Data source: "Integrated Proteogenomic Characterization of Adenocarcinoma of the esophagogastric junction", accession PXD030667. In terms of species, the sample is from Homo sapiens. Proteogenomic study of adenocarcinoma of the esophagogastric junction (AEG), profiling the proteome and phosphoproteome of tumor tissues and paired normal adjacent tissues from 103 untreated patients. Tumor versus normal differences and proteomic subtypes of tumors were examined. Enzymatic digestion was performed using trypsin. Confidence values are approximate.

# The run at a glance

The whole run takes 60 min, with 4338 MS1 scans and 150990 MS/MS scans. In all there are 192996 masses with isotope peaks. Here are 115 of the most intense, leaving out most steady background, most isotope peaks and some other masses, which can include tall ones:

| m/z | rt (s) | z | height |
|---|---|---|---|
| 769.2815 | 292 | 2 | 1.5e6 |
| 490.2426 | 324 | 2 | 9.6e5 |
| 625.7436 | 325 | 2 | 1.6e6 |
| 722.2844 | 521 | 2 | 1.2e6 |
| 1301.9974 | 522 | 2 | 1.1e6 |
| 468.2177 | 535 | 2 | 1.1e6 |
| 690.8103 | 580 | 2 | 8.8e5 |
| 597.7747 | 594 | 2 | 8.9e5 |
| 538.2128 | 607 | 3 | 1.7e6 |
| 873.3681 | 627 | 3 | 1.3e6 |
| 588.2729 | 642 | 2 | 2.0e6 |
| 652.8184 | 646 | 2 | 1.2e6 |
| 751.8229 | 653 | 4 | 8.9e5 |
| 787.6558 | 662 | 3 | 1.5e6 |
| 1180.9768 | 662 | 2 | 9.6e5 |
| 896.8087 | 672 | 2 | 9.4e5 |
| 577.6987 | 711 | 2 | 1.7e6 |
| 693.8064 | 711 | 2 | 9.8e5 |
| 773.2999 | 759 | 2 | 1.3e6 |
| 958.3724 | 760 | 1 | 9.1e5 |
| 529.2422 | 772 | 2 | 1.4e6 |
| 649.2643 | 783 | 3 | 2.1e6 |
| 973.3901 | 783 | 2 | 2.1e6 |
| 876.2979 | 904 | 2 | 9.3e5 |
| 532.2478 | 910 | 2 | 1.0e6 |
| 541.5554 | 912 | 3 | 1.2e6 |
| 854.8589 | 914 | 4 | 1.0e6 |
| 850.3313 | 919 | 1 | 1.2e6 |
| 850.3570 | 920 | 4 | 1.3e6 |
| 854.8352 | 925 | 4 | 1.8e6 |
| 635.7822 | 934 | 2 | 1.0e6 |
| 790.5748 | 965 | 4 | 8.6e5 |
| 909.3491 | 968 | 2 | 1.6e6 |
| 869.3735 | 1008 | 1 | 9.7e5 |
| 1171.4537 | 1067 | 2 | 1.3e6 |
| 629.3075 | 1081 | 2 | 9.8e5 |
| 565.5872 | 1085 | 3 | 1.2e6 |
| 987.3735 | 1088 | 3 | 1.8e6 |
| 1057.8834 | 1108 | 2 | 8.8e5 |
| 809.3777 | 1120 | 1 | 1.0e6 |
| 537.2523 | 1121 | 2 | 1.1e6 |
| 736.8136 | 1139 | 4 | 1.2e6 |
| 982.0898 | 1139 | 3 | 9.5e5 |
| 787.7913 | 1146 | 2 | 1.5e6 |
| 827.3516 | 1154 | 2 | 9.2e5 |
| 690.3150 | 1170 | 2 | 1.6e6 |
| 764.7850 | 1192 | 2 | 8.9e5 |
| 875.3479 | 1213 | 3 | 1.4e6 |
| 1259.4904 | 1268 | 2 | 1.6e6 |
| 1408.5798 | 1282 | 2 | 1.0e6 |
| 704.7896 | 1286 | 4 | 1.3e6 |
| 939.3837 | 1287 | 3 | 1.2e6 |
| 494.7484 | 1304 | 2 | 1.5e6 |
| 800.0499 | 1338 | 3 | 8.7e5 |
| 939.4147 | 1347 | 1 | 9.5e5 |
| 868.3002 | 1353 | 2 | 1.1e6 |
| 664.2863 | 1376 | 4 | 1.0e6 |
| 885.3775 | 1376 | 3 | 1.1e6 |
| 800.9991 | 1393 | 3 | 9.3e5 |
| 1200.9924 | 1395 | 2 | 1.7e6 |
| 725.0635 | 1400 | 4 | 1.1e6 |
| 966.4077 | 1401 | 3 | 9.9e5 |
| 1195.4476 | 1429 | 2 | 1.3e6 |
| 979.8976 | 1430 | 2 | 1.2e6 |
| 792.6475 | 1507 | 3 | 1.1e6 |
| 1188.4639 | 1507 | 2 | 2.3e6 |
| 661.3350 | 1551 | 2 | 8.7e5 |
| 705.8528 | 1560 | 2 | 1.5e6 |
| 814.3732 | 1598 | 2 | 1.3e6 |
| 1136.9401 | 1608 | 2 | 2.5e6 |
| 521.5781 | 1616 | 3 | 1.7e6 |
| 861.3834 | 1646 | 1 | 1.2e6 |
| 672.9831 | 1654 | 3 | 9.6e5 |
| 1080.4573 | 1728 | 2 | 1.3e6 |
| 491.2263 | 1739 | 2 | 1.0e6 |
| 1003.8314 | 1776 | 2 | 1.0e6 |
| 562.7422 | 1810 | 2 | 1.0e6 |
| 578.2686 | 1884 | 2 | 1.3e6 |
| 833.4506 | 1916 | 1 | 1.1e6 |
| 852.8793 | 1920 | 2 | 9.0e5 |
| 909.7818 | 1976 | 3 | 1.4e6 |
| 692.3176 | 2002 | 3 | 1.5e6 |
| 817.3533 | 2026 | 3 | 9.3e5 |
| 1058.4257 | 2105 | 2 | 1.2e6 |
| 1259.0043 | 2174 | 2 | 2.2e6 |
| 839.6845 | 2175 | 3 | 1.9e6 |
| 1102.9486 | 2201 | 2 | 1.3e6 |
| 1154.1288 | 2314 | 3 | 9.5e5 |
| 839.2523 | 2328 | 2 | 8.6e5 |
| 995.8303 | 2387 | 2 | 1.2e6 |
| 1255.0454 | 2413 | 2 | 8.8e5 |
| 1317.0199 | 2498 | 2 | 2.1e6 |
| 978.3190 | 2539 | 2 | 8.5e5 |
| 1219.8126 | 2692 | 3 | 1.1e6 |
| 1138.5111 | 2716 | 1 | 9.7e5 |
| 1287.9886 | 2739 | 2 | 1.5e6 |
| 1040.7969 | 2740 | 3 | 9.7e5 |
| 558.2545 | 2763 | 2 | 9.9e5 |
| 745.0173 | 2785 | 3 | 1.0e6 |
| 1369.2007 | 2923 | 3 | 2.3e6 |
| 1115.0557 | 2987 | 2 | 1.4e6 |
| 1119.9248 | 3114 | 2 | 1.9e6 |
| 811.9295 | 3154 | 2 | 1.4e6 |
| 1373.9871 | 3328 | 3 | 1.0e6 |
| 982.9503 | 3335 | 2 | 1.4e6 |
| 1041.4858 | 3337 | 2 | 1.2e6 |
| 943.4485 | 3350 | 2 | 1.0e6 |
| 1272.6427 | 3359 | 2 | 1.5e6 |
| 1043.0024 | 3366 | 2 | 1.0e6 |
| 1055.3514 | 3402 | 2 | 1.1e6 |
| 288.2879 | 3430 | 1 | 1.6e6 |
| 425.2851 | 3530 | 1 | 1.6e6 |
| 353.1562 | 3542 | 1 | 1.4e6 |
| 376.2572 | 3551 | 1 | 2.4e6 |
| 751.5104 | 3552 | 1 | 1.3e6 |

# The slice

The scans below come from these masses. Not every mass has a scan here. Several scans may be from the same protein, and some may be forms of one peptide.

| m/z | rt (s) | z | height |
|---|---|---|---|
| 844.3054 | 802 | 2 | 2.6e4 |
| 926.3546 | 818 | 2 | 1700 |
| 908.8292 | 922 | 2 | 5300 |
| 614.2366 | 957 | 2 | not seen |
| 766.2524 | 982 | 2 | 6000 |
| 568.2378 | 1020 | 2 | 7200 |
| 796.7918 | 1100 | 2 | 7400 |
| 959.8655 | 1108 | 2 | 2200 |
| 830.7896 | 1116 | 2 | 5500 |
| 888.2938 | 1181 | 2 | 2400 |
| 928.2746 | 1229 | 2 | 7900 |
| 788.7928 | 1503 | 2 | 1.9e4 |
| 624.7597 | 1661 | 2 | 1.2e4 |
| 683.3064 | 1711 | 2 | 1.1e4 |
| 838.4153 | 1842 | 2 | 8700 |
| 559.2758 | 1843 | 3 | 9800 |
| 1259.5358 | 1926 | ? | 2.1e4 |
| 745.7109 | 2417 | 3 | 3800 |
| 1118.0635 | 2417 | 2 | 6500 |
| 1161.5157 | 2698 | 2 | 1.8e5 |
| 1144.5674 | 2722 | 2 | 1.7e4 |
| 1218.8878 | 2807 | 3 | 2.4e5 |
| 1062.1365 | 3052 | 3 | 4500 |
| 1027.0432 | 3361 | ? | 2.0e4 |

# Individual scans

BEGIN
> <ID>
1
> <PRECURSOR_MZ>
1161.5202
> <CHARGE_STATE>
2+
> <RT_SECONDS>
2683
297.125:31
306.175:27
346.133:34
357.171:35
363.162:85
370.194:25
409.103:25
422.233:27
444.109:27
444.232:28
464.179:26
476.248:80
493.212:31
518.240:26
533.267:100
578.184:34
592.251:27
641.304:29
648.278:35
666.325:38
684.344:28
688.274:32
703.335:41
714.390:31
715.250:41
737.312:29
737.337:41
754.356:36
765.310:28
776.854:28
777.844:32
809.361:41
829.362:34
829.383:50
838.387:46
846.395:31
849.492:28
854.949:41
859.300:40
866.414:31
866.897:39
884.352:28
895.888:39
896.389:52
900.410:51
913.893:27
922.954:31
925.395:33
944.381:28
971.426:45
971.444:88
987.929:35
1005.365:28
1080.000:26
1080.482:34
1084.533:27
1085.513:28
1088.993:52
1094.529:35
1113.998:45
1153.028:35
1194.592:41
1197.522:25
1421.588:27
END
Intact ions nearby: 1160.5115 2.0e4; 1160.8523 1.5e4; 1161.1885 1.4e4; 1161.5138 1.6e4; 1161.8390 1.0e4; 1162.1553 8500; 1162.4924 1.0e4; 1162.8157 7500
Assignments: {"b3-NH3": 346.133, "b3": 363.162, "b4": 476.248, "b5": 533.267, "internal-PSS[Phospho]PE": 578.184, "y8-H2O": 754.356, "y9": 829.383, "y18-H3PO4++": 846.395, "b8": 884.352, "y10": 900.410, "y20-H2O++": 971.426, "y11": 971.444, "y22++": 1080.000, "y12": 1084.533, "precursor-NH3++": 1153.028, "y13-H2O": 1194.592}
Best candidate: YAQLGPSS[Phospho]PEQLAAGAEEGGGPR (0.75); or YAQLGPS[Phospho]SPEQLAAGAEEGGGPR (0.10)
Too few site-determining ions to place the modification firmly.
Source protein: Transcriptional regulator protein Pur-beta (PURB, Q96QR8)

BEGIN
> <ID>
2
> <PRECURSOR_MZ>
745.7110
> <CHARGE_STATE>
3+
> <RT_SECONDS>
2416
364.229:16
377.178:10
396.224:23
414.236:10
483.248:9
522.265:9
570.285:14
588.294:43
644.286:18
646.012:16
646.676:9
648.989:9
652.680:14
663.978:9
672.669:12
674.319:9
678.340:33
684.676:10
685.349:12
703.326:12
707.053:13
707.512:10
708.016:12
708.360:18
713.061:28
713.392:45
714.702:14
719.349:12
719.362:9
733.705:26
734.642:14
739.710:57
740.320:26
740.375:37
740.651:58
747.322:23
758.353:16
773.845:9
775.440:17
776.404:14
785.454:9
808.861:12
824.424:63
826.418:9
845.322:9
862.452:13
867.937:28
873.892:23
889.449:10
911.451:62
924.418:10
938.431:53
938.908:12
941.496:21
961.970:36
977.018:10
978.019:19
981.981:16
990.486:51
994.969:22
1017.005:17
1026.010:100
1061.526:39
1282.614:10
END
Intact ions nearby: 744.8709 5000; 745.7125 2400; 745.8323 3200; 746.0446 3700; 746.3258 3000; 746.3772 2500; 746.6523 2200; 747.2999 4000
Assignments: {"b5-H2O": 396.224, "b5": 414.236, "b6-H2O": 483.248, "b7-H2O": 570.285, "b7": 588.294, "b8": 685.349, "y21+++": 708.016, "precursor-H3PO4+++": 713.061, "precursor-H3PO4+++ isotope": 713.392, "y13++": 719.362, "precursor-H2O+++": 739.710, "y15-H3PO4++": 775.440, "y15++": 824.424, "y16++": 867.937, "y17++": 911.451, "y19-H3PO4++": 941.496, "y18++": 961.970, "y20-H3PO4++": 977.018, "y19-NH3++": 981.981, "y19++": 990.486, "y20-H2O++": 1017.005, "y20++": 1026.010, "y21++": 1061.526}
Best candidate: LAAGTSSPIRPVSS[Phospho]PVLSSSNK (0.55); or LAAGTSSPIRPVS[Phospho]SPVLSSSNK (0.15); or LAAGTSSPIRPVSSPVLS[Phospho]SSNK (0.10)
Too few site-determining ions to place the modification firmly.
Source protein: 1-phosphatidylinositol 4,5-bisphosphate phosphodiesterase epsilon-1 (PLCE1, Q9P212)

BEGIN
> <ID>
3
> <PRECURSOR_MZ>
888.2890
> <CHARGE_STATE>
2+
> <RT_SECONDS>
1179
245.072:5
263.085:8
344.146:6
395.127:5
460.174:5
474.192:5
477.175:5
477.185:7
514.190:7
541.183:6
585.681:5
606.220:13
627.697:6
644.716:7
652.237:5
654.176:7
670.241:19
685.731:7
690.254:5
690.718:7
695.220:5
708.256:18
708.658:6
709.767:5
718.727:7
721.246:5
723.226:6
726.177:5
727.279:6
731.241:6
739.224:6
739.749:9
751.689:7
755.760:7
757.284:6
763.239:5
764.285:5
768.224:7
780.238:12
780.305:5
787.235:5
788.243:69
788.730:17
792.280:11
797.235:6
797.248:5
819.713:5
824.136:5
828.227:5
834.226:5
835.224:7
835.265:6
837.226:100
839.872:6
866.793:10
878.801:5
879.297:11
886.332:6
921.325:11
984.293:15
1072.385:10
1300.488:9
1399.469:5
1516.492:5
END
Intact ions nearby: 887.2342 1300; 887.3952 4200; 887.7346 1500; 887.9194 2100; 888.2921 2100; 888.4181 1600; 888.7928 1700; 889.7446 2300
Assignments: {"y2-H2O": 245.072, "y2": 263.085, "y4": 477.185, "y5": 606.220, "b9-H3PO4": 670.241, "b10-H3PO4": 757.284, "b9": 768.224, "y7": 792.280, "b10-H2O": 837.226, "precursor-H2O++": 879.297, "b11-H3PO4": 886.332, "y8": 921.325, "b11": 984.293, "b13-H3PO4": 1072.385, "b15-H3PO4": 1300.488}
Best candidate: GGGS[Phospho]GGGEESEGEEVDED (0.65); or GGGSGGGEES[Phospho]EGEEVDED (0.25)
Too few site-determining ions to place the modification firmly.
Source protein: Transcriptional regulator protein Pur-beta (PURB, Q96QR8)

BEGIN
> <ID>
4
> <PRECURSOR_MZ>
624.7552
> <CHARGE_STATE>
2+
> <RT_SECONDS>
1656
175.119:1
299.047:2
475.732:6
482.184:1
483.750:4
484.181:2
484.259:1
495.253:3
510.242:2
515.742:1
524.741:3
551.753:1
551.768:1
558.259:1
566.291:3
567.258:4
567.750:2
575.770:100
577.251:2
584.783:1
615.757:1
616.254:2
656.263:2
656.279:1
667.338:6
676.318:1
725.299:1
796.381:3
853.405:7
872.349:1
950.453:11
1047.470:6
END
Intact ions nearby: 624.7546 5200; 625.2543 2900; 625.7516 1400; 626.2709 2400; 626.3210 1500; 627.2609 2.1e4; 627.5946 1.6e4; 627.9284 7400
Assignments: {"b2": 299.047, "y9++": 475.732, "b5-H3PO4": 484.181, "y4": 495.253, "y10-H3PO4++": 510.242, "y5": 566.291, "y6": 667.338, "y7": 796.381, "y8": 853.405, "y9": 950.453}
Best candidate: MS[Phospho]PGETASFNK (0.99)
Source protein: 1-phosphatidylinositol 4,5-bisphosphate phosphodiesterase epsilon-1 (PLCE1, Q9P212)

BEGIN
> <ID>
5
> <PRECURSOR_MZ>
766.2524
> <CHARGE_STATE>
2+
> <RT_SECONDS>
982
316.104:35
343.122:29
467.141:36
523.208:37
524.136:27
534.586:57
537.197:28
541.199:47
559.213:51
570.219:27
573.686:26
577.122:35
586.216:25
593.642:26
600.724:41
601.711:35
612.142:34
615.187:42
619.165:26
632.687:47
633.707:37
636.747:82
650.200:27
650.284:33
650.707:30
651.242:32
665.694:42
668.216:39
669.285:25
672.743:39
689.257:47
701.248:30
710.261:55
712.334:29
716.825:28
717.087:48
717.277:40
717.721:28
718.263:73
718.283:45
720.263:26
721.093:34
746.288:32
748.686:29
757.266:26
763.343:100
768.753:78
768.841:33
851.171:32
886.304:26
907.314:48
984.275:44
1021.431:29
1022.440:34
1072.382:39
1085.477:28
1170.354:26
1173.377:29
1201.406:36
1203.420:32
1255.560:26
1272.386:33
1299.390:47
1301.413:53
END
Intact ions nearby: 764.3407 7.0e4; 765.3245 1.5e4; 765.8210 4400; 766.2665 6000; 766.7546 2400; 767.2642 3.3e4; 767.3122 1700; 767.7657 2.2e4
Assignments: {"b8-H2O": 541.199, "b8": 559.213, "precursor-H3PO4++": 717.277, "y7-H3PO4": 746.288, "precursor-H2O++": 757.266, "b11-H3PO4": 886.304, "b11": 984.275, "b13-H3PO4": 1072.382, "b13": 1170.354, "b14-H3PO4": 1201.406, "b14": 1299.390}
Best candidate: GGGSGGGEES[Phospho]EGEEVD (0.85)
Source protein: Transcriptional regulator protein Pur-beta (PURB, Q96QR8)

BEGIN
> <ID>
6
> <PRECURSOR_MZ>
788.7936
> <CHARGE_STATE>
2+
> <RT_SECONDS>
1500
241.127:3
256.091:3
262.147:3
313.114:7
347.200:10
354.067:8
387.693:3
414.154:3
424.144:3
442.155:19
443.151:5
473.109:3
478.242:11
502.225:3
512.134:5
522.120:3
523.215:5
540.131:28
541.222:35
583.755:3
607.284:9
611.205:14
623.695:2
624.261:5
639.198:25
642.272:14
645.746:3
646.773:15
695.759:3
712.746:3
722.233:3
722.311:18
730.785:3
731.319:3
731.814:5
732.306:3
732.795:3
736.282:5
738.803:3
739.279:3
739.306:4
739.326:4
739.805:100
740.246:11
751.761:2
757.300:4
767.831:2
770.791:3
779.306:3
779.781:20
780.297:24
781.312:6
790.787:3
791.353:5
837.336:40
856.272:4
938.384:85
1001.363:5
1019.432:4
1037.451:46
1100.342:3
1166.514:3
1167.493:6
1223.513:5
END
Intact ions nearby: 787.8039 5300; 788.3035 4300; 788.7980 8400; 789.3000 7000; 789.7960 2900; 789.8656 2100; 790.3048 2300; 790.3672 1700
Assignments: {"b3-H3PO4": 256.091, "b4-H3PO4": 313.114, "y3": 347.200, "b3": 354.067, "b5-H3PO4": 442.155, "y4": 478.242, "a5": 512.134, "b5-H2O": 522.120, "b5": 540.131, "b6-H3PO4": 541.222, "y10++": 583.755, "y5": 607.284, "a6": 611.205, "b6": 639.198, "b7-H3PO4": 642.272, "y12-H3PO4++": 646.773, "y12++": 695.759, "b7-H2O": 722.233, "y6": 722.311, "precursor-H3PO4++": 739.805, "b7": 740.246, "y13-NH3++": 751.761, "b8-H3PO4": 757.300, "precursor-H2O++": 779.781, "y7": 837.336, "y8": 938.384, "b10-H3PO4": 1001.363, "y9-H2O": 1019.432, "y9": 1037.451, "y11": 1223.513}
Best candidate: GES[Phospho]GEVTDDEMATR (0.99)
Source protein: 1-phosphatidylinositol 4,5-bisphosphate phosphodiesterase epsilon-1 (PLCE1, Q9P212)

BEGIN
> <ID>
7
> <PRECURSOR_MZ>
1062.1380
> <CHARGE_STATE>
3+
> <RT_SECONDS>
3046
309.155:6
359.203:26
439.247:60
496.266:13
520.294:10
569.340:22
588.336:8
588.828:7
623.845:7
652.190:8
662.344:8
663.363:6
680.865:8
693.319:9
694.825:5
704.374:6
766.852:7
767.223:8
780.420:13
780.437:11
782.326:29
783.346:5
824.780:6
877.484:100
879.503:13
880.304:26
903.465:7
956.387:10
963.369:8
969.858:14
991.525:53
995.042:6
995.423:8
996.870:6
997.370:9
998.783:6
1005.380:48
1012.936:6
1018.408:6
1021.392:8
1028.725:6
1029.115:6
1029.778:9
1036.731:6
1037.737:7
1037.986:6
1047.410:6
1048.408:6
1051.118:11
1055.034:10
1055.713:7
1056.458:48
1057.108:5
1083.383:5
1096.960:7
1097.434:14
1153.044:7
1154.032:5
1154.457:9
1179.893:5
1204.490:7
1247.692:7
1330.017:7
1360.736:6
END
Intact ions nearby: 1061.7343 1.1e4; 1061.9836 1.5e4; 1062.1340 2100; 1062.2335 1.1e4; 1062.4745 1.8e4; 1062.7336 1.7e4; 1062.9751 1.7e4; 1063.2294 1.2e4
Assignments: {"internal-NPP": 309.155, "y3": 359.203, "y8++": 439.247, "y9++": 496.266, "y5": 569.340, "y11++": 588.336, "y12++": 623.845, "b6": 652.190, "y13++": 680.865, "b7": 767.223, "y7": 780.437, "b8-H3PO4": 782.326, "y8": 877.484, "b8": 880.304, "y9": 991.525, "precursor-NH3+++": 1056.458, "y21++": 1153.044, "y13": 1360.736}
Best candidate: SGS[Phospho]DPQDINEQEESEVNAIANPPNPLPSR (0.50); or S[Phospho]GSDPQDINEQEESEVNAIANPPNPLPSR (0.40)
Too few site-determining ions to place the modification firmly.
Source protein: 1-phosphatidylinositol 4,5-bisphosphate phosphodiesterase epsilon-1 (PLCE1, Q9P212)

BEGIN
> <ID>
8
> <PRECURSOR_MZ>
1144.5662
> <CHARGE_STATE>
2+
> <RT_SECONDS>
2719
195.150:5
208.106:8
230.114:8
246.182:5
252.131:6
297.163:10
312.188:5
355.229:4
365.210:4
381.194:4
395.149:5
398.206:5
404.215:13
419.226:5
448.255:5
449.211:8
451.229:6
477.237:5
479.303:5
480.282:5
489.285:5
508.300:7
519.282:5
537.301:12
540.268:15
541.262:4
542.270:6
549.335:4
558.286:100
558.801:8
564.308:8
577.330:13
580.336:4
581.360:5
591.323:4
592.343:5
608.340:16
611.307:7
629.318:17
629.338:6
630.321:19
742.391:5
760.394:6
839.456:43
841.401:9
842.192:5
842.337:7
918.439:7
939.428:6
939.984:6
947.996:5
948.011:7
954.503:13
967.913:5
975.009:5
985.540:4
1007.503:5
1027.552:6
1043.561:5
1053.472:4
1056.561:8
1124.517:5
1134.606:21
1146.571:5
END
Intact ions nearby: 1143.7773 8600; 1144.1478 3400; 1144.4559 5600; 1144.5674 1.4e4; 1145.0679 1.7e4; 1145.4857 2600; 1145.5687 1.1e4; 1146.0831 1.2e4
Assignments: {"b3-H2O": 208.106, "internal-PGP": 252.131, "internal-PLT": 312.188, "y3": 404.215, "internal-PTPLA": 480.282, "b6-H2O": 489.285, "y5-H2O": 540.268, "y5-NH3": 541.262, "y5": 558.286, "y11-H2O++": 558.801, "internal-PLAPGQ": 564.308, "internal-PPTPLA": 577.330, "b7": 608.340, "y6-H2O": 611.307, "y6": 629.318, "y7": 742.391, "y8": 839.456, "b12-H3PO4": 1056.561, "y11": 1134.606}
Best candidate: GPAAPLTPGPQS[Phospho]PPTPLAPGQEK (0.85)
Source protein: Deformed epidermal autoregulatory factor 1 homolog (DEAF1, O75398)

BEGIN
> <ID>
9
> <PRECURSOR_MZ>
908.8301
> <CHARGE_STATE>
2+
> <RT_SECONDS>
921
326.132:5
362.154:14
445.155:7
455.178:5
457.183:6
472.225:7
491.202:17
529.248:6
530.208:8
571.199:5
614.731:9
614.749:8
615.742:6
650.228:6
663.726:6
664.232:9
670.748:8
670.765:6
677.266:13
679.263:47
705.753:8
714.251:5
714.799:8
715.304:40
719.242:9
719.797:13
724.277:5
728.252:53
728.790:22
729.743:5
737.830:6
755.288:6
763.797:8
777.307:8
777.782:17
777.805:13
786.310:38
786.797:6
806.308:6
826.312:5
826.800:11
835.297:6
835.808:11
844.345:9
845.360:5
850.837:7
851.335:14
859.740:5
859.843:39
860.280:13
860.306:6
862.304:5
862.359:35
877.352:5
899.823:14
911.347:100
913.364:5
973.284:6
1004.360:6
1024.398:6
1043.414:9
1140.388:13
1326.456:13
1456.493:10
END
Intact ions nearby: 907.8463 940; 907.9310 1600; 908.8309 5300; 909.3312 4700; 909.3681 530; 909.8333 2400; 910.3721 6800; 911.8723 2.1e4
Assignments: {"y3": 362.154, "internal-EGEE": 445.155, "b11-H3PO4++": 457.183, "b6": 472.225, "y4": 491.202, "b7": 529.248, "b14-H3PO4++": 614.749, "b14++": 663.726, "b14++ isotope": 664.232, "y6": 677.266, "b15-H3PO4++": 679.263, "b9": 715.304, "b15-H2O++": 719.242, "b15++": 728.252, "b16-H3PO4++": 728.790, "b16++": 777.782, "b17-H3PO4++": 786.310, "y7": 806.308, "b17-H2O++": 826.312, "b17-NH3++": 826.800, "b17++": 835.297, "b10": 844.345, "precursor-H3PO4++": 859.843, "precursor-H2O++": 899.823, "b11-H3PO4": 913.364, "y9-H3PO4": 1004.360, "b12": 1140.388, "b14": 1326.456}
Best candidate: RGGGSGGGEES[Phospho]EGEEVDE (0.99)
Source protein: Transcriptional regulator protein Pur-beta (PURB, Q96QR8)

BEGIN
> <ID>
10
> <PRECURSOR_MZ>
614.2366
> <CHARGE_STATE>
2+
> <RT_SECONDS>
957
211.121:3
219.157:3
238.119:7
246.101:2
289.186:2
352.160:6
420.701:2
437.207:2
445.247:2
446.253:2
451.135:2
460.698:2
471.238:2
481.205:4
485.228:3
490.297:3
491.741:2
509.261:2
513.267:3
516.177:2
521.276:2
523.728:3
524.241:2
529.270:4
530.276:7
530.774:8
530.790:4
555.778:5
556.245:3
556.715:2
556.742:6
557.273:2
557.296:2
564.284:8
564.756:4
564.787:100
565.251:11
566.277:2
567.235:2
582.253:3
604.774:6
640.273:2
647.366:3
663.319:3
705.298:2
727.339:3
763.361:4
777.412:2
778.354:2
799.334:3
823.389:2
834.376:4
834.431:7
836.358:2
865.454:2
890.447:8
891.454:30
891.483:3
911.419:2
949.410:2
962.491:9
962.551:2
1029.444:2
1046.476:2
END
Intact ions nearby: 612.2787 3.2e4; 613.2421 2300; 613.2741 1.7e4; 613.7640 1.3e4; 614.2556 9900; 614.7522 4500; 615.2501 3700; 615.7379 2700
Assignments: {"y9++": 523.728, "precursor-H3PO4++": 565.251, "y5": 663.319, "y7": 834.376, "y8": 949.410, "y9-NH3": 1029.444, "y9": 1046.476}
Best candidate: T[Phospho]PDGNLDQC[Carbamidomethyl]K (0.90)
Source protein: High affinity cationic amino acid transporter 1 (SLC7A1, P30825)

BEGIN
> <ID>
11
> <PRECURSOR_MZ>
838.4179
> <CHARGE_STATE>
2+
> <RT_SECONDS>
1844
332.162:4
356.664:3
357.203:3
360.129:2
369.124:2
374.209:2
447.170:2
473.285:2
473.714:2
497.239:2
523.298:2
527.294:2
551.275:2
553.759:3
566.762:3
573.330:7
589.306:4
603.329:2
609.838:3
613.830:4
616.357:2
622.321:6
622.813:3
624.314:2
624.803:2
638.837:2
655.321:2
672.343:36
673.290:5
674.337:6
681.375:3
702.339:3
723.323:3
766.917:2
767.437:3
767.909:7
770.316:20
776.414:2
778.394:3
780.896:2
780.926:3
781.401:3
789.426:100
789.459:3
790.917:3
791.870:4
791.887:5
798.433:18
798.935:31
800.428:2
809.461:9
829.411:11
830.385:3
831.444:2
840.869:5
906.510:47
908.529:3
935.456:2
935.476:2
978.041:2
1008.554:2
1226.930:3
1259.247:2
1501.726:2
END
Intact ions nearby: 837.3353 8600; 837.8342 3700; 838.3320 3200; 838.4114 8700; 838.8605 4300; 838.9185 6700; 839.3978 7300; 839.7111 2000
Assignments: {"y3": 374.209, "y4": 473.285, "b8-H2O++": 473.714, "y5-NH3": 527.294, "b10++": 566.762, "y11-H3PO4++": 573.330, "b5": 589.306, "y11++": 622.321, "b6-H3PO4": 672.343, "b6": 770.316, "precursor-H3PO4++": 789.426, "y8": 809.461, "precursor-H2O++": 829.411, "y9": 906.510, "b14": 1501.726}
Best candidate: AFVDRT[Phospho]PPPAAVAQR (0.99)
Source protein: Tight junction-associated protein 1 (TJAP1, Q5JTD0)

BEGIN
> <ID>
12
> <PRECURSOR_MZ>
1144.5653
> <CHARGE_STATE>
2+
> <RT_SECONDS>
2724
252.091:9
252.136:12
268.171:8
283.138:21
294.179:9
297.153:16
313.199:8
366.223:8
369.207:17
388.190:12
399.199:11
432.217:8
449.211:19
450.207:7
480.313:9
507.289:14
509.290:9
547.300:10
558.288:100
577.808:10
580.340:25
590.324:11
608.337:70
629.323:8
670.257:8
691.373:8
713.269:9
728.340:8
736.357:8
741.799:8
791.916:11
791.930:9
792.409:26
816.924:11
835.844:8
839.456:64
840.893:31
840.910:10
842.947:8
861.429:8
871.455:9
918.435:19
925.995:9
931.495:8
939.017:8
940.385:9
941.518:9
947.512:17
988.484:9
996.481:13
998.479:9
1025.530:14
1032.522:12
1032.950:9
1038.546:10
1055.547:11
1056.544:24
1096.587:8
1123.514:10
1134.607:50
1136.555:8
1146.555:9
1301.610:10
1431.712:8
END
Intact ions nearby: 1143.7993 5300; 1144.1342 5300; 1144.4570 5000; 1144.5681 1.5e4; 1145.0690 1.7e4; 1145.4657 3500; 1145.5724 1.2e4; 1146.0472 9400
Same precursor as scan 8 and at about the same time. Shared peaks include scan 8's b7, y5, y6, y8 and y11.
Assignments: {"internal-GPQ": 283.138, "b4": 297.153, "b6": 507.289, "y5": 558.288, "a7": 580.340, "b7-H2O": 590.324, "b7": 608.337, "y6": 629.323, "y16-H3PO4++": 791.916, "y8": 839.456, "y16++": 840.910, "y19-H3PO4++": 947.512, "y19++": 996.481, "b12-H3PO4": 1056.544, "y11": 1134.607, "y12": 1301.610}
Best candidate: GPAAPLTPGPQS[Phospho]PPTPLAPGQEK (0.90)
Source protein: Deformed epidermal autoregulatory factor 1 homolog (DEAF1, O75398)

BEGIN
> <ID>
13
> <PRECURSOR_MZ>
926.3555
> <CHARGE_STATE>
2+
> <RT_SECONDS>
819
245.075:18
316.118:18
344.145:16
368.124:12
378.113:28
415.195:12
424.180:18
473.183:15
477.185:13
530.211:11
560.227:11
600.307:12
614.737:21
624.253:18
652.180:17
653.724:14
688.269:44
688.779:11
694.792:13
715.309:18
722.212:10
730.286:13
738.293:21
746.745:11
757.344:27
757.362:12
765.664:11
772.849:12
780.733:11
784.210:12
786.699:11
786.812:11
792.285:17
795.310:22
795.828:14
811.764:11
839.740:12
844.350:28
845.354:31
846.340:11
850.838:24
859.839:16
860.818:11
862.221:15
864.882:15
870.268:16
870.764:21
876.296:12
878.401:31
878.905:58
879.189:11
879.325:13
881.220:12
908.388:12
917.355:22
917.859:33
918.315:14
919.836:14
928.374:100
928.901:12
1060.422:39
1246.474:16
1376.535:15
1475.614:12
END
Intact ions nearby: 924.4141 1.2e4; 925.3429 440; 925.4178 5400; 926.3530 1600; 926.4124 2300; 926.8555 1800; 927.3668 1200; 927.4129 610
Against scan 9, this peptide measures about 35.05 Da heavier. The peaks in common include that scan's b9 and b10. Shifted by that mass, divided by the ion's charge: that scan's b16++ to 795.310 (b17++ here).
Assignments: {"y2-H2O": 245.075, "internal-EVD": 344.145, "y3": 378.113, "internal-EEVD": 473.183, "y4": 477.185, "b14-H2O++": 614.737, "b15++": 688.269, "b9": 715.309, "b17-NH3++": 786.812, "y7": 792.285, "b17++": 795.310, "b10": 844.350, "b18-H2O++": 850.838, "b18++": 859.839, "precursor-H2O++": 917.355, "precursor-H2O++ isotope": 917.859, "b12": 1060.422, "b14": 1246.474}
Best candidate: RGGGSGGGEESEGEEVDED (0.90)
Source protein: Transcriptional regulator protein Pur-beta (PURB, Q96QR8)

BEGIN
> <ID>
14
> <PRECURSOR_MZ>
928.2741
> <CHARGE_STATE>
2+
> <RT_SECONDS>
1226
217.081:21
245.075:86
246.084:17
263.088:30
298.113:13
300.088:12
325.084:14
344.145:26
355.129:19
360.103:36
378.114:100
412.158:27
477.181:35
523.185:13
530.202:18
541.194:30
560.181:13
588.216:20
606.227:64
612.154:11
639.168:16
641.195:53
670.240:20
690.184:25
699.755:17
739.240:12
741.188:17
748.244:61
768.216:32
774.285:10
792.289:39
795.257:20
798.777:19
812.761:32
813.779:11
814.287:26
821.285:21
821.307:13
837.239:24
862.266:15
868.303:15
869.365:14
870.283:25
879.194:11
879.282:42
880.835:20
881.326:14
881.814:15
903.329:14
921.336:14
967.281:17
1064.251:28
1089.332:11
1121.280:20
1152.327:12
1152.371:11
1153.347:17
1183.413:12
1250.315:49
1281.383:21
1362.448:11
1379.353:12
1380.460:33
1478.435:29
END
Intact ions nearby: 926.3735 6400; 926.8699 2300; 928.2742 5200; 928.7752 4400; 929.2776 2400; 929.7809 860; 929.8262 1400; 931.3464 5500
Relative to scan 13, the neutral mass is about 3.84 Da heavier. Shared peaks include that scan's y3, y4 and y7. Shifted by that mass: scan 13's b12 to 1064.251 (b11 here), b14 to 1250.315 (b13 here).
Assignments: {"y2-H2O": 245.075, "y2": 263.088, "b5-H3PO4": 298.113, "internal-EVD": 344.145, "y3-H2O": 360.103, "y3": 378.114, "b7-H3PO4": 412.158, "y4": 477.181, "b8-H3PO4": 541.194, "y5-H2O": 588.216, "y5": 606.227, "b8": 639.168, "b9-H3PO4": 670.240, "b9": 768.216, "y7-H2O": 774.285, "y7": 792.289, "b10-H3PO4": 837.239, "precursor-H3PO4++": 879.282, "y8-H2O": 903.329, "y8": 921.336, "b11": 1064.251, "b12": 1121.280, "b13-H3PO4": 1152.327, "b13": 1250.315, "b14-H3PO4": 1281.383, "b14": 1379.353, "b15-H3PO4": 1380.460, "b15": 1478.435}
Best candidate: GGGS[Phospho]GGGEES[Phospho]EGEEVDED (0.99)
Source protein: Transcriptional regulator protein Pur-beta (PURB, Q96QR8)

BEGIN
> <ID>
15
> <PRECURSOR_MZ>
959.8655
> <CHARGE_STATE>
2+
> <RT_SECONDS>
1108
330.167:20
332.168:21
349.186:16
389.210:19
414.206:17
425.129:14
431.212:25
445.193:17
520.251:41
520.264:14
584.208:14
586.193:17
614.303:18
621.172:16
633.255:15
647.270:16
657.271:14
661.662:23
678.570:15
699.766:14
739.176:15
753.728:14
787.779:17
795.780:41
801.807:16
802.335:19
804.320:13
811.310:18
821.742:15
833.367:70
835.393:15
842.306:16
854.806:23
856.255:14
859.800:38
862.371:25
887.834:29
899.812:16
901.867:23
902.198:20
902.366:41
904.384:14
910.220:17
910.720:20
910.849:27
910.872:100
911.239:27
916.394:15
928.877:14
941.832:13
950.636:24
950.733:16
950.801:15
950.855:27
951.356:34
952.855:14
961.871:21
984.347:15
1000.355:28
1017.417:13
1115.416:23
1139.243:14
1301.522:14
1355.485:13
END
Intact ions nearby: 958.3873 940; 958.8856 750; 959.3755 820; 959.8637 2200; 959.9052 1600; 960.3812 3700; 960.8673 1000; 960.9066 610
Assignments: {"b3": 330.167, "y3": 349.186, "b4": 431.212, "y5": 520.251, "b6-H2O": 657.271, "b7": 804.320, "y8": 833.367, "y15++": 859.800, "precursor-H3PO4++": 910.872, "precursor-H2O++": 950.855, "precursor-NH3++": 951.356, "y9": 1000.355, "y10-H3PO4": 1017.417, "y10": 1115.416, "b12-H3PO4": 1301.522, "y12-H2O": 1355.485}
Best candidate: SLETDEEDS[Phospho]PSEGNSSR (0.99)
Source protein: 1-phosphatidylinositol 4,5-bisphosphate phosphodiesterase epsilon-1 (PLCE1, Q9P212)

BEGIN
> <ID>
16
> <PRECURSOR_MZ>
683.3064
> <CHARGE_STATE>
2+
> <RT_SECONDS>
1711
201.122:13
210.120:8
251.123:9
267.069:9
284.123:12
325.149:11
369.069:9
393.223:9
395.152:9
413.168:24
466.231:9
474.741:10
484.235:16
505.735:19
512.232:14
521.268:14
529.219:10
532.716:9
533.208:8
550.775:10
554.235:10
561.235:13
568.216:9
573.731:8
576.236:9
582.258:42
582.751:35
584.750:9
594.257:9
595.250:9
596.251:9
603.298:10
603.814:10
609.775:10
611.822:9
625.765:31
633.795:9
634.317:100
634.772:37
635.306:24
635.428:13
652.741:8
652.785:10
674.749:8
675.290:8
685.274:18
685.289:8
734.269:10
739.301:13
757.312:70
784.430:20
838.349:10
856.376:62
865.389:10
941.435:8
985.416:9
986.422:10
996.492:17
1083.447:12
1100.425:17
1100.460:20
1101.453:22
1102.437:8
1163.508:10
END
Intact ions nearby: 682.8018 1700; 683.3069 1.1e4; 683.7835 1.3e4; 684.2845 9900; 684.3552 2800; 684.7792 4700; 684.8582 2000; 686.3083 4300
Assignments: -
Best candidate: unidentified

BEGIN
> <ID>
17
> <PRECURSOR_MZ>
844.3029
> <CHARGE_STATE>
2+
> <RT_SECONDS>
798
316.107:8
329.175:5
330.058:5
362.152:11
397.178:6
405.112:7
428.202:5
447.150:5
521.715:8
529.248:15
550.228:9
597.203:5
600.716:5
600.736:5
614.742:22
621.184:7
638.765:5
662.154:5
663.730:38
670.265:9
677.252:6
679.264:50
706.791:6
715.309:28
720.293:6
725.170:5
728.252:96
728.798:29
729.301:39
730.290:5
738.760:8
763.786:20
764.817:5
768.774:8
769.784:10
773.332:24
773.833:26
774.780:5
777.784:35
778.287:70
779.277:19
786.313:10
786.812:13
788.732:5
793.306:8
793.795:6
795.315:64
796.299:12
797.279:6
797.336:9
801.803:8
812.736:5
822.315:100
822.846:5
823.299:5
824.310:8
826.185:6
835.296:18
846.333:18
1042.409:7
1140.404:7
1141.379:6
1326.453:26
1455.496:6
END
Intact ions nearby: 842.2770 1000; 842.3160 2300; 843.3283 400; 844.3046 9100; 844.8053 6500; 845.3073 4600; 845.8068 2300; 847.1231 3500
Compared with scan 9, the neutral mass is about 129.05 Da lighter. The peaks in common include that scan's b7, b9, b14, b14++, b15++ and b16++. Moved by the same mass: scan 9's y4 to 362.152 (y3 here), y7 to 677.252 (y6 here).
Assignments: {"y3": 362.152, "b12-H3PO4++": 521.715, "b7": 529.248, "b13-H3PO4++": 550.228, "b14-H3PO4++": 614.742, "b14++": 663.730, "y6": 677.252, "b15-H3PO4++": 679.264, "b9": 715.309, "b15++": 728.252, "b16-H3PO4++": 728.798, "b16-H3PO4++ isotope": 729.301, "b16-H2O++": 768.774, "b16++": 777.784, "precursor-H3PO4++": 795.315, "precursor-H2O++": 835.296, "b12-H3PO4": 1042.409, "b14": 1326.453, "b15": 1455.496}
Best candidate: RGGGSGGGEES[Phospho]EGEEVD (0.99)
Source protein: Transcriptional regulator protein Pur-beta (PURB, Q96QR8)

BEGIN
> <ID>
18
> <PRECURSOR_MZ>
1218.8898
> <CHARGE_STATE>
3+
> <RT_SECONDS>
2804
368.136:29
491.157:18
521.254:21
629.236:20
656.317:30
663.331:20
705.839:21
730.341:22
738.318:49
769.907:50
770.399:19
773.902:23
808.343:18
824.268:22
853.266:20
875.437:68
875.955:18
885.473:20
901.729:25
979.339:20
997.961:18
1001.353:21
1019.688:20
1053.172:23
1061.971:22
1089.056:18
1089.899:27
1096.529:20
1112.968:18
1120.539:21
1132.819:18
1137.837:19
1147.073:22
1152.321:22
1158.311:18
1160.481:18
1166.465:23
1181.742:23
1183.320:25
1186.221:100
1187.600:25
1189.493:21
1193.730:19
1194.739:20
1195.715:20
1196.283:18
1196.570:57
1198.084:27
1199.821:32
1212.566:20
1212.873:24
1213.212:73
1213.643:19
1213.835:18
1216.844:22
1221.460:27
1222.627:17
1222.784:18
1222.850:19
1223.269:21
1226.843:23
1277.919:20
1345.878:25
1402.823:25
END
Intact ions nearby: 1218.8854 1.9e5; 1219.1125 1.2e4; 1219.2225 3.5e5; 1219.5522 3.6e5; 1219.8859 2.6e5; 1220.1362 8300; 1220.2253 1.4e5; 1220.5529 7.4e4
Assignments: -
Best candidate: no confident match

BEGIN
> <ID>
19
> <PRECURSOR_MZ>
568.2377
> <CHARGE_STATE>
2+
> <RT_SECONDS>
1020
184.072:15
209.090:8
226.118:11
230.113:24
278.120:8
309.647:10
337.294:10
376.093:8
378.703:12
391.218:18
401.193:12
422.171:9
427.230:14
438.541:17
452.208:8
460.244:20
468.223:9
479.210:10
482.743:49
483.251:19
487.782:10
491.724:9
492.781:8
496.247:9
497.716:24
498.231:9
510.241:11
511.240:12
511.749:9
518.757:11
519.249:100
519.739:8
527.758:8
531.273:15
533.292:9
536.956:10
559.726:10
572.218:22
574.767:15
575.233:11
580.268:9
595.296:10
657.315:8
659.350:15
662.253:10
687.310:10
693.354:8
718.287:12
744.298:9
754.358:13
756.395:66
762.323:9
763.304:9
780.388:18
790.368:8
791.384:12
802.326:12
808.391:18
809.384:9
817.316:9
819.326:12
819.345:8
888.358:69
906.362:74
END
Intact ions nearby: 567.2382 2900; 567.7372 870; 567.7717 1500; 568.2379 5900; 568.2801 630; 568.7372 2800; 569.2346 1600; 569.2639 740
Assignments: {"y2": 230.113, "b3-H3PO4": 278.120, "precursor-H3PO4++": 519.249, "precursor-NH3++": 559.726, "b5-H2O": 572.218, "b7-H2O": 744.298, "b7": 762.323, "b9-H3PO4": 808.391, "b8": 819.345, "b9-H2O": 888.358, "b9": 906.362}
Best candidate: AHS[Phospho]LTTAGSPN (0.45); or AHSLT[Phospho]TAGSPN (0.10)
Too few site-determining ions to place the modification firmly.
Source protein: 1-phosphatidylinositol 4,5-bisphosphate phosphodiesterase epsilon-1 (PLCE1, Q9P212), if the peptide is right

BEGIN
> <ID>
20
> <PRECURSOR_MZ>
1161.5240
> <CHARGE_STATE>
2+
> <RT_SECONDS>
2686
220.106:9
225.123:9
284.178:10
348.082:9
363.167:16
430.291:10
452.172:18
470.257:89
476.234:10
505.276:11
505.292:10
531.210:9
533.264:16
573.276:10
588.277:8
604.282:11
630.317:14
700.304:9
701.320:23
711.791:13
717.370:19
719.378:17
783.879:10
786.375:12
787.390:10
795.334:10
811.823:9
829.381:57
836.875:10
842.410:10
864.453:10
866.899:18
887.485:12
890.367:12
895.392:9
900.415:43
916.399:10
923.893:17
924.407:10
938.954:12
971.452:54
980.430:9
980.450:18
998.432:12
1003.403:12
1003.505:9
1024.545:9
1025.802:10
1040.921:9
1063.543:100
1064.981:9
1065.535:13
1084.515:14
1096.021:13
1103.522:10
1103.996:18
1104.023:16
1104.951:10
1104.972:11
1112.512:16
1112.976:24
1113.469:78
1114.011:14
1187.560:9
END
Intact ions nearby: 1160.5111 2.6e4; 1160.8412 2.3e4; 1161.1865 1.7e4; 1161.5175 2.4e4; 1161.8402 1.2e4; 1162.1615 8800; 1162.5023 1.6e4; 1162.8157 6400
Assignments: {"b3": 363.167, "a5": 505.276, "b5": 533.264, "b6": 630.317, "y7": 701.320, "b7": 717.370, "b8-H3PO4": 786.375, "y9": 829.381, "y18++": 895.392, "y10": 900.415, "y19++": 923.893, "y11": 971.452, "y20++": 980.450}
Best candidate: YAQLGPSS[Phospho]PEQLAAGAEEGGGPR (0.75); or YAQLGPS[Phospho]SPEQLAAGAEEGGGPR (0.15)
Too few site-determining ions to place the modification firmly.
Source protein: Transcriptional regulator protein Pur-beta (PURB, Q96QR8)

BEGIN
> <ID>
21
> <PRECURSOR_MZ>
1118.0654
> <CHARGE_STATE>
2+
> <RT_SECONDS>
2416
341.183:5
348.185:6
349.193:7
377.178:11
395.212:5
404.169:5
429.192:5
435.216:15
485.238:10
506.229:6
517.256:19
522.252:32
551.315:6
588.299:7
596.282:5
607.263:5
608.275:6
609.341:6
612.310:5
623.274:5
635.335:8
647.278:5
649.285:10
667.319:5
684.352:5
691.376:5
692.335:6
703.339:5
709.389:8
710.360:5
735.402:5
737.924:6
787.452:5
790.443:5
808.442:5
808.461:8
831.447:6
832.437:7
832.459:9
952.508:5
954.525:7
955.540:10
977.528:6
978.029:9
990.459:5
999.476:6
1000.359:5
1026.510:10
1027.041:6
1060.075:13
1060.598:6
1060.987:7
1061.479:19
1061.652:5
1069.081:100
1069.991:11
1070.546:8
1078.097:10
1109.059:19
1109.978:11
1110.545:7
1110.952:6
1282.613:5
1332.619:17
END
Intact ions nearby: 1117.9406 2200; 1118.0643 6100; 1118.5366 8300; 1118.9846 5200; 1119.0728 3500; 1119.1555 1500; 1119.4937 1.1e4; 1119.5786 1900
Assignments: {"y3": 348.185, "y4": 435.216, "y5": 522.252, "b7": 588.299, "y6": 635.335, "internal-PVSS[Phospho]PV": 647.278, "y13-H2O++": 710.360, "b17-H3PO4++": 808.461, "y8": 831.447, "b10": 954.525, "precursor-H3PO4++": 1069.081, "precursor-H2O++": 1109.059}
Best candidate: LAAGTSSPIRPVSS[Phospho]PVLSSSNK (0.55); or LAAGTSSPIRPVS[Phospho]SPVLSSSNK (0.35)
Too few site-determining ions to place the modification firmly.
Source protein: 1-phosphatidylinositol 4,5-bisphosphate phosphodiesterase epsilon-1 (PLCE1, Q9P212)

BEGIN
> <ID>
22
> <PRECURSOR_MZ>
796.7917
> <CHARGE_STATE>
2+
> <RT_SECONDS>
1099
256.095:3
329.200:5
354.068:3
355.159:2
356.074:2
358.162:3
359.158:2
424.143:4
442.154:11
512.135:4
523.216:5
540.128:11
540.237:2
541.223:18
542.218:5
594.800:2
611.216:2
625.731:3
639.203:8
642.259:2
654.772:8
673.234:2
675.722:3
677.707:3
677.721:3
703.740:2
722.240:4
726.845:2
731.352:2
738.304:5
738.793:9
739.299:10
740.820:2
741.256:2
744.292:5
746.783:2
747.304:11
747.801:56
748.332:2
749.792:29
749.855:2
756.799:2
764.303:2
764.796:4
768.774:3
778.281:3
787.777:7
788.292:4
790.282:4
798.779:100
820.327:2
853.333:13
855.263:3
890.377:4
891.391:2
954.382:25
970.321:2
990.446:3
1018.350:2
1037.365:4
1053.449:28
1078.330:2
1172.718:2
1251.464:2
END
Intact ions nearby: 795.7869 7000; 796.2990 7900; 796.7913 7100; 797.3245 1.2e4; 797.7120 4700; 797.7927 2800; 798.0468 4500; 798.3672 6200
Against scan 6, the neutral mass is about 16.00 Da heavier. The peaks in common include scan 6's b3, b5 and b6. Shifted by that mass: that scan's y6 to 738.304, y7 to 853.333, y8 to 954.382, y9 to 1053.449.
Assignments: {"b3-H3PO4": 256.095, "b3": 354.068, "b5-H3PO4": 442.154, "a5": 512.135, "b5": 540.128, "b6-H3PO4": 541.223, "b6": 639.203, "y12-H3PO4++": 654.772, "b7-H2O": 722.240, "y6": 738.304, "precursor-H3PO4++": 747.801, "precursor-CH4SO++": 764.796, "precursor-H2O++": 787.777, "precursor-NH3++": 788.292, "y7": 853.333, "b8": 855.263, "y8-CH4SO": 890.377, "y8": 954.382, "b9": 970.321, "y9": 1053.449}
Best candidate: GES[Phospho]GEVTDDEM[Oxidation]ATR (0.99)
Source protein: 1-phosphatidylinositol 4,5-bisphosphate phosphodiesterase epsilon-1 (PLCE1, Q9P212)

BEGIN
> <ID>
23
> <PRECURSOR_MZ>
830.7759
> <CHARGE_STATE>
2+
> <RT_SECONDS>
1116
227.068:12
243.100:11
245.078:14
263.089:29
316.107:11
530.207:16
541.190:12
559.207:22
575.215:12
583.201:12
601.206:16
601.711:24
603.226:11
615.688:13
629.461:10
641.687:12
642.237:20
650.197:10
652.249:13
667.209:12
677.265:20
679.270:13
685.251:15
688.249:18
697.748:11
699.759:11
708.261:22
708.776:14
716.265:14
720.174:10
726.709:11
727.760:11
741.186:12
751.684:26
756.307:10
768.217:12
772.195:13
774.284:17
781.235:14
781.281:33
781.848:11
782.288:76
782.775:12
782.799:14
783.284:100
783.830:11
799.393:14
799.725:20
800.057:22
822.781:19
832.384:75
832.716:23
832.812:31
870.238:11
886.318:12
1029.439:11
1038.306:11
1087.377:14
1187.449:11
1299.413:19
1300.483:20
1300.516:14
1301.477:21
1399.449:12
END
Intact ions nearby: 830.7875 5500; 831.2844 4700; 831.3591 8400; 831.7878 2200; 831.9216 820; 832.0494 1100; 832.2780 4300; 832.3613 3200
Relative to scan 9, this peptide measures about 156.11 Da lighter. Shared peaks include scan 9's y6. Moved by the same mass: scan 9's b9 to 559.207 (b8 here), b10 to 688.249 (b9 here).
Assignments: {"y2-H2O": 245.078, "y2": 263.089, "b8-H2O": 541.190, "b8": 559.207, "y6": 677.265, "b9": 688.249, "b11-H3PO4": 886.318, "b14": 1299.413, "b15-H3PO4": 1300.483, "b15-H3PO4 isotope": 1301.477}
Best candidate: GGGSGGGEES[Phospho]EGEEVDE (0.85)
Source protein: Transcriptional regulator protein Pur-beta (PURB, Q96QR8)

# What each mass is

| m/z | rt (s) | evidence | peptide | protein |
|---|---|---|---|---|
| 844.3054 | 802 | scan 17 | RGGGSGGGEES[Phospho]EGEEVD | PURB |
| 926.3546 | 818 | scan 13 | RGGGSGGGEESEGEEVDED | PURB |
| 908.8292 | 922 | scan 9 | RGGGSGGGEES[Phospho]EGEEVDE | PURB |
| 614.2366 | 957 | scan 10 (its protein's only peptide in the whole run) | T[Phospho]PDGNLDQC[Carbamidomethyl]K | SLC7A1 (rests on one peptide) |
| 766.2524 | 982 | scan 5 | GGGSGGGEES[Phospho]EGEEVD | PURB |
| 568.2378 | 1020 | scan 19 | AHS[Phospho]LTTAGSPN (only a guess) | PLCE1, if the peptide is right |
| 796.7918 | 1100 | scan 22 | GES[Phospho]GEVTDDEM[Oxidation]ATR | PLCE1 |
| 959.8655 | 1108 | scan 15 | SLETDEEDS[Phospho]PSEGNSSR | PLCE1 |
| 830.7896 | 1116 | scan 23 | GGGSGGGEES[Phospho]EGEEVDE | PURB |
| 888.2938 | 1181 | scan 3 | GGGS[Phospho]GGGEESEGEEVDED (site uncertain) | PURB |
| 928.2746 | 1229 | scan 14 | GGGS[Phospho]GGGEES[Phospho]EGEEVDED | PURB |
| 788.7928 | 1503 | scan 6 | GES[Phospho]GEVTDDEMATR | PLCE1 |
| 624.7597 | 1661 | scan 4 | MS[Phospho]PGETASFNK | PLCE1 |
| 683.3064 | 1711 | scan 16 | unknown | - |
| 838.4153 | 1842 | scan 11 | AFVDRT[Phospho]PPPAAVAQR | TJAP1 |
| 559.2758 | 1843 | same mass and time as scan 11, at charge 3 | AFVDRT[Phospho]PPPAAVAQR | TJAP1 |
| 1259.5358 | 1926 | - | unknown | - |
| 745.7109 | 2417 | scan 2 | LAAGTSSPIRPVSS[Phospho]PVLSSSNK (site uncertain) | PLCE1 |
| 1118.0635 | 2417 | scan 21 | LAAGTSSPIRPVSS[Phospho]PVLSSSNK (site uncertain) | PLCE1 |
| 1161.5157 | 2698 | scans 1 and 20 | YAQLGPSS[Phospho]PEQLAAGAEEGGGPR (site uncertain) | PURB |
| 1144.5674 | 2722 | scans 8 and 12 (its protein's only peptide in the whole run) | GPAAPLTPGPQS[Phospho]PPTPLAPGQEK | DEAF1 (rests on one peptide) |
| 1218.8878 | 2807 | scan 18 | unknown | - |
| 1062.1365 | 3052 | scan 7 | SGS[Phospho]DPQDINEQEESEVNAIANPPNPLPSR (site uncertain) | PLCE1 |
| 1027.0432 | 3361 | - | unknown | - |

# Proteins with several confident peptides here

- Scans 1, 3, 5, 9, 13, 14, 17, 20 and 23: 7 peptides of Transcriptional regulator protein Pur-beta (PURB, Q96QR8). These scans cover residues 94-116 and 294-312 of its 312 residues.
- Scans 2, 4, 6, 7, 15, 21 and 22: 5 peptides of 1-phosphatidylinositol 4,5-bisphosphate phosphodiesterase epsilon-1 (PLCE1, Q9P212). These scans cover residues 780-796, 1094-1107, 1119-1147, 1160-1181 and 1708-1718 of its 2302 residues. Scan 19 may belong here too.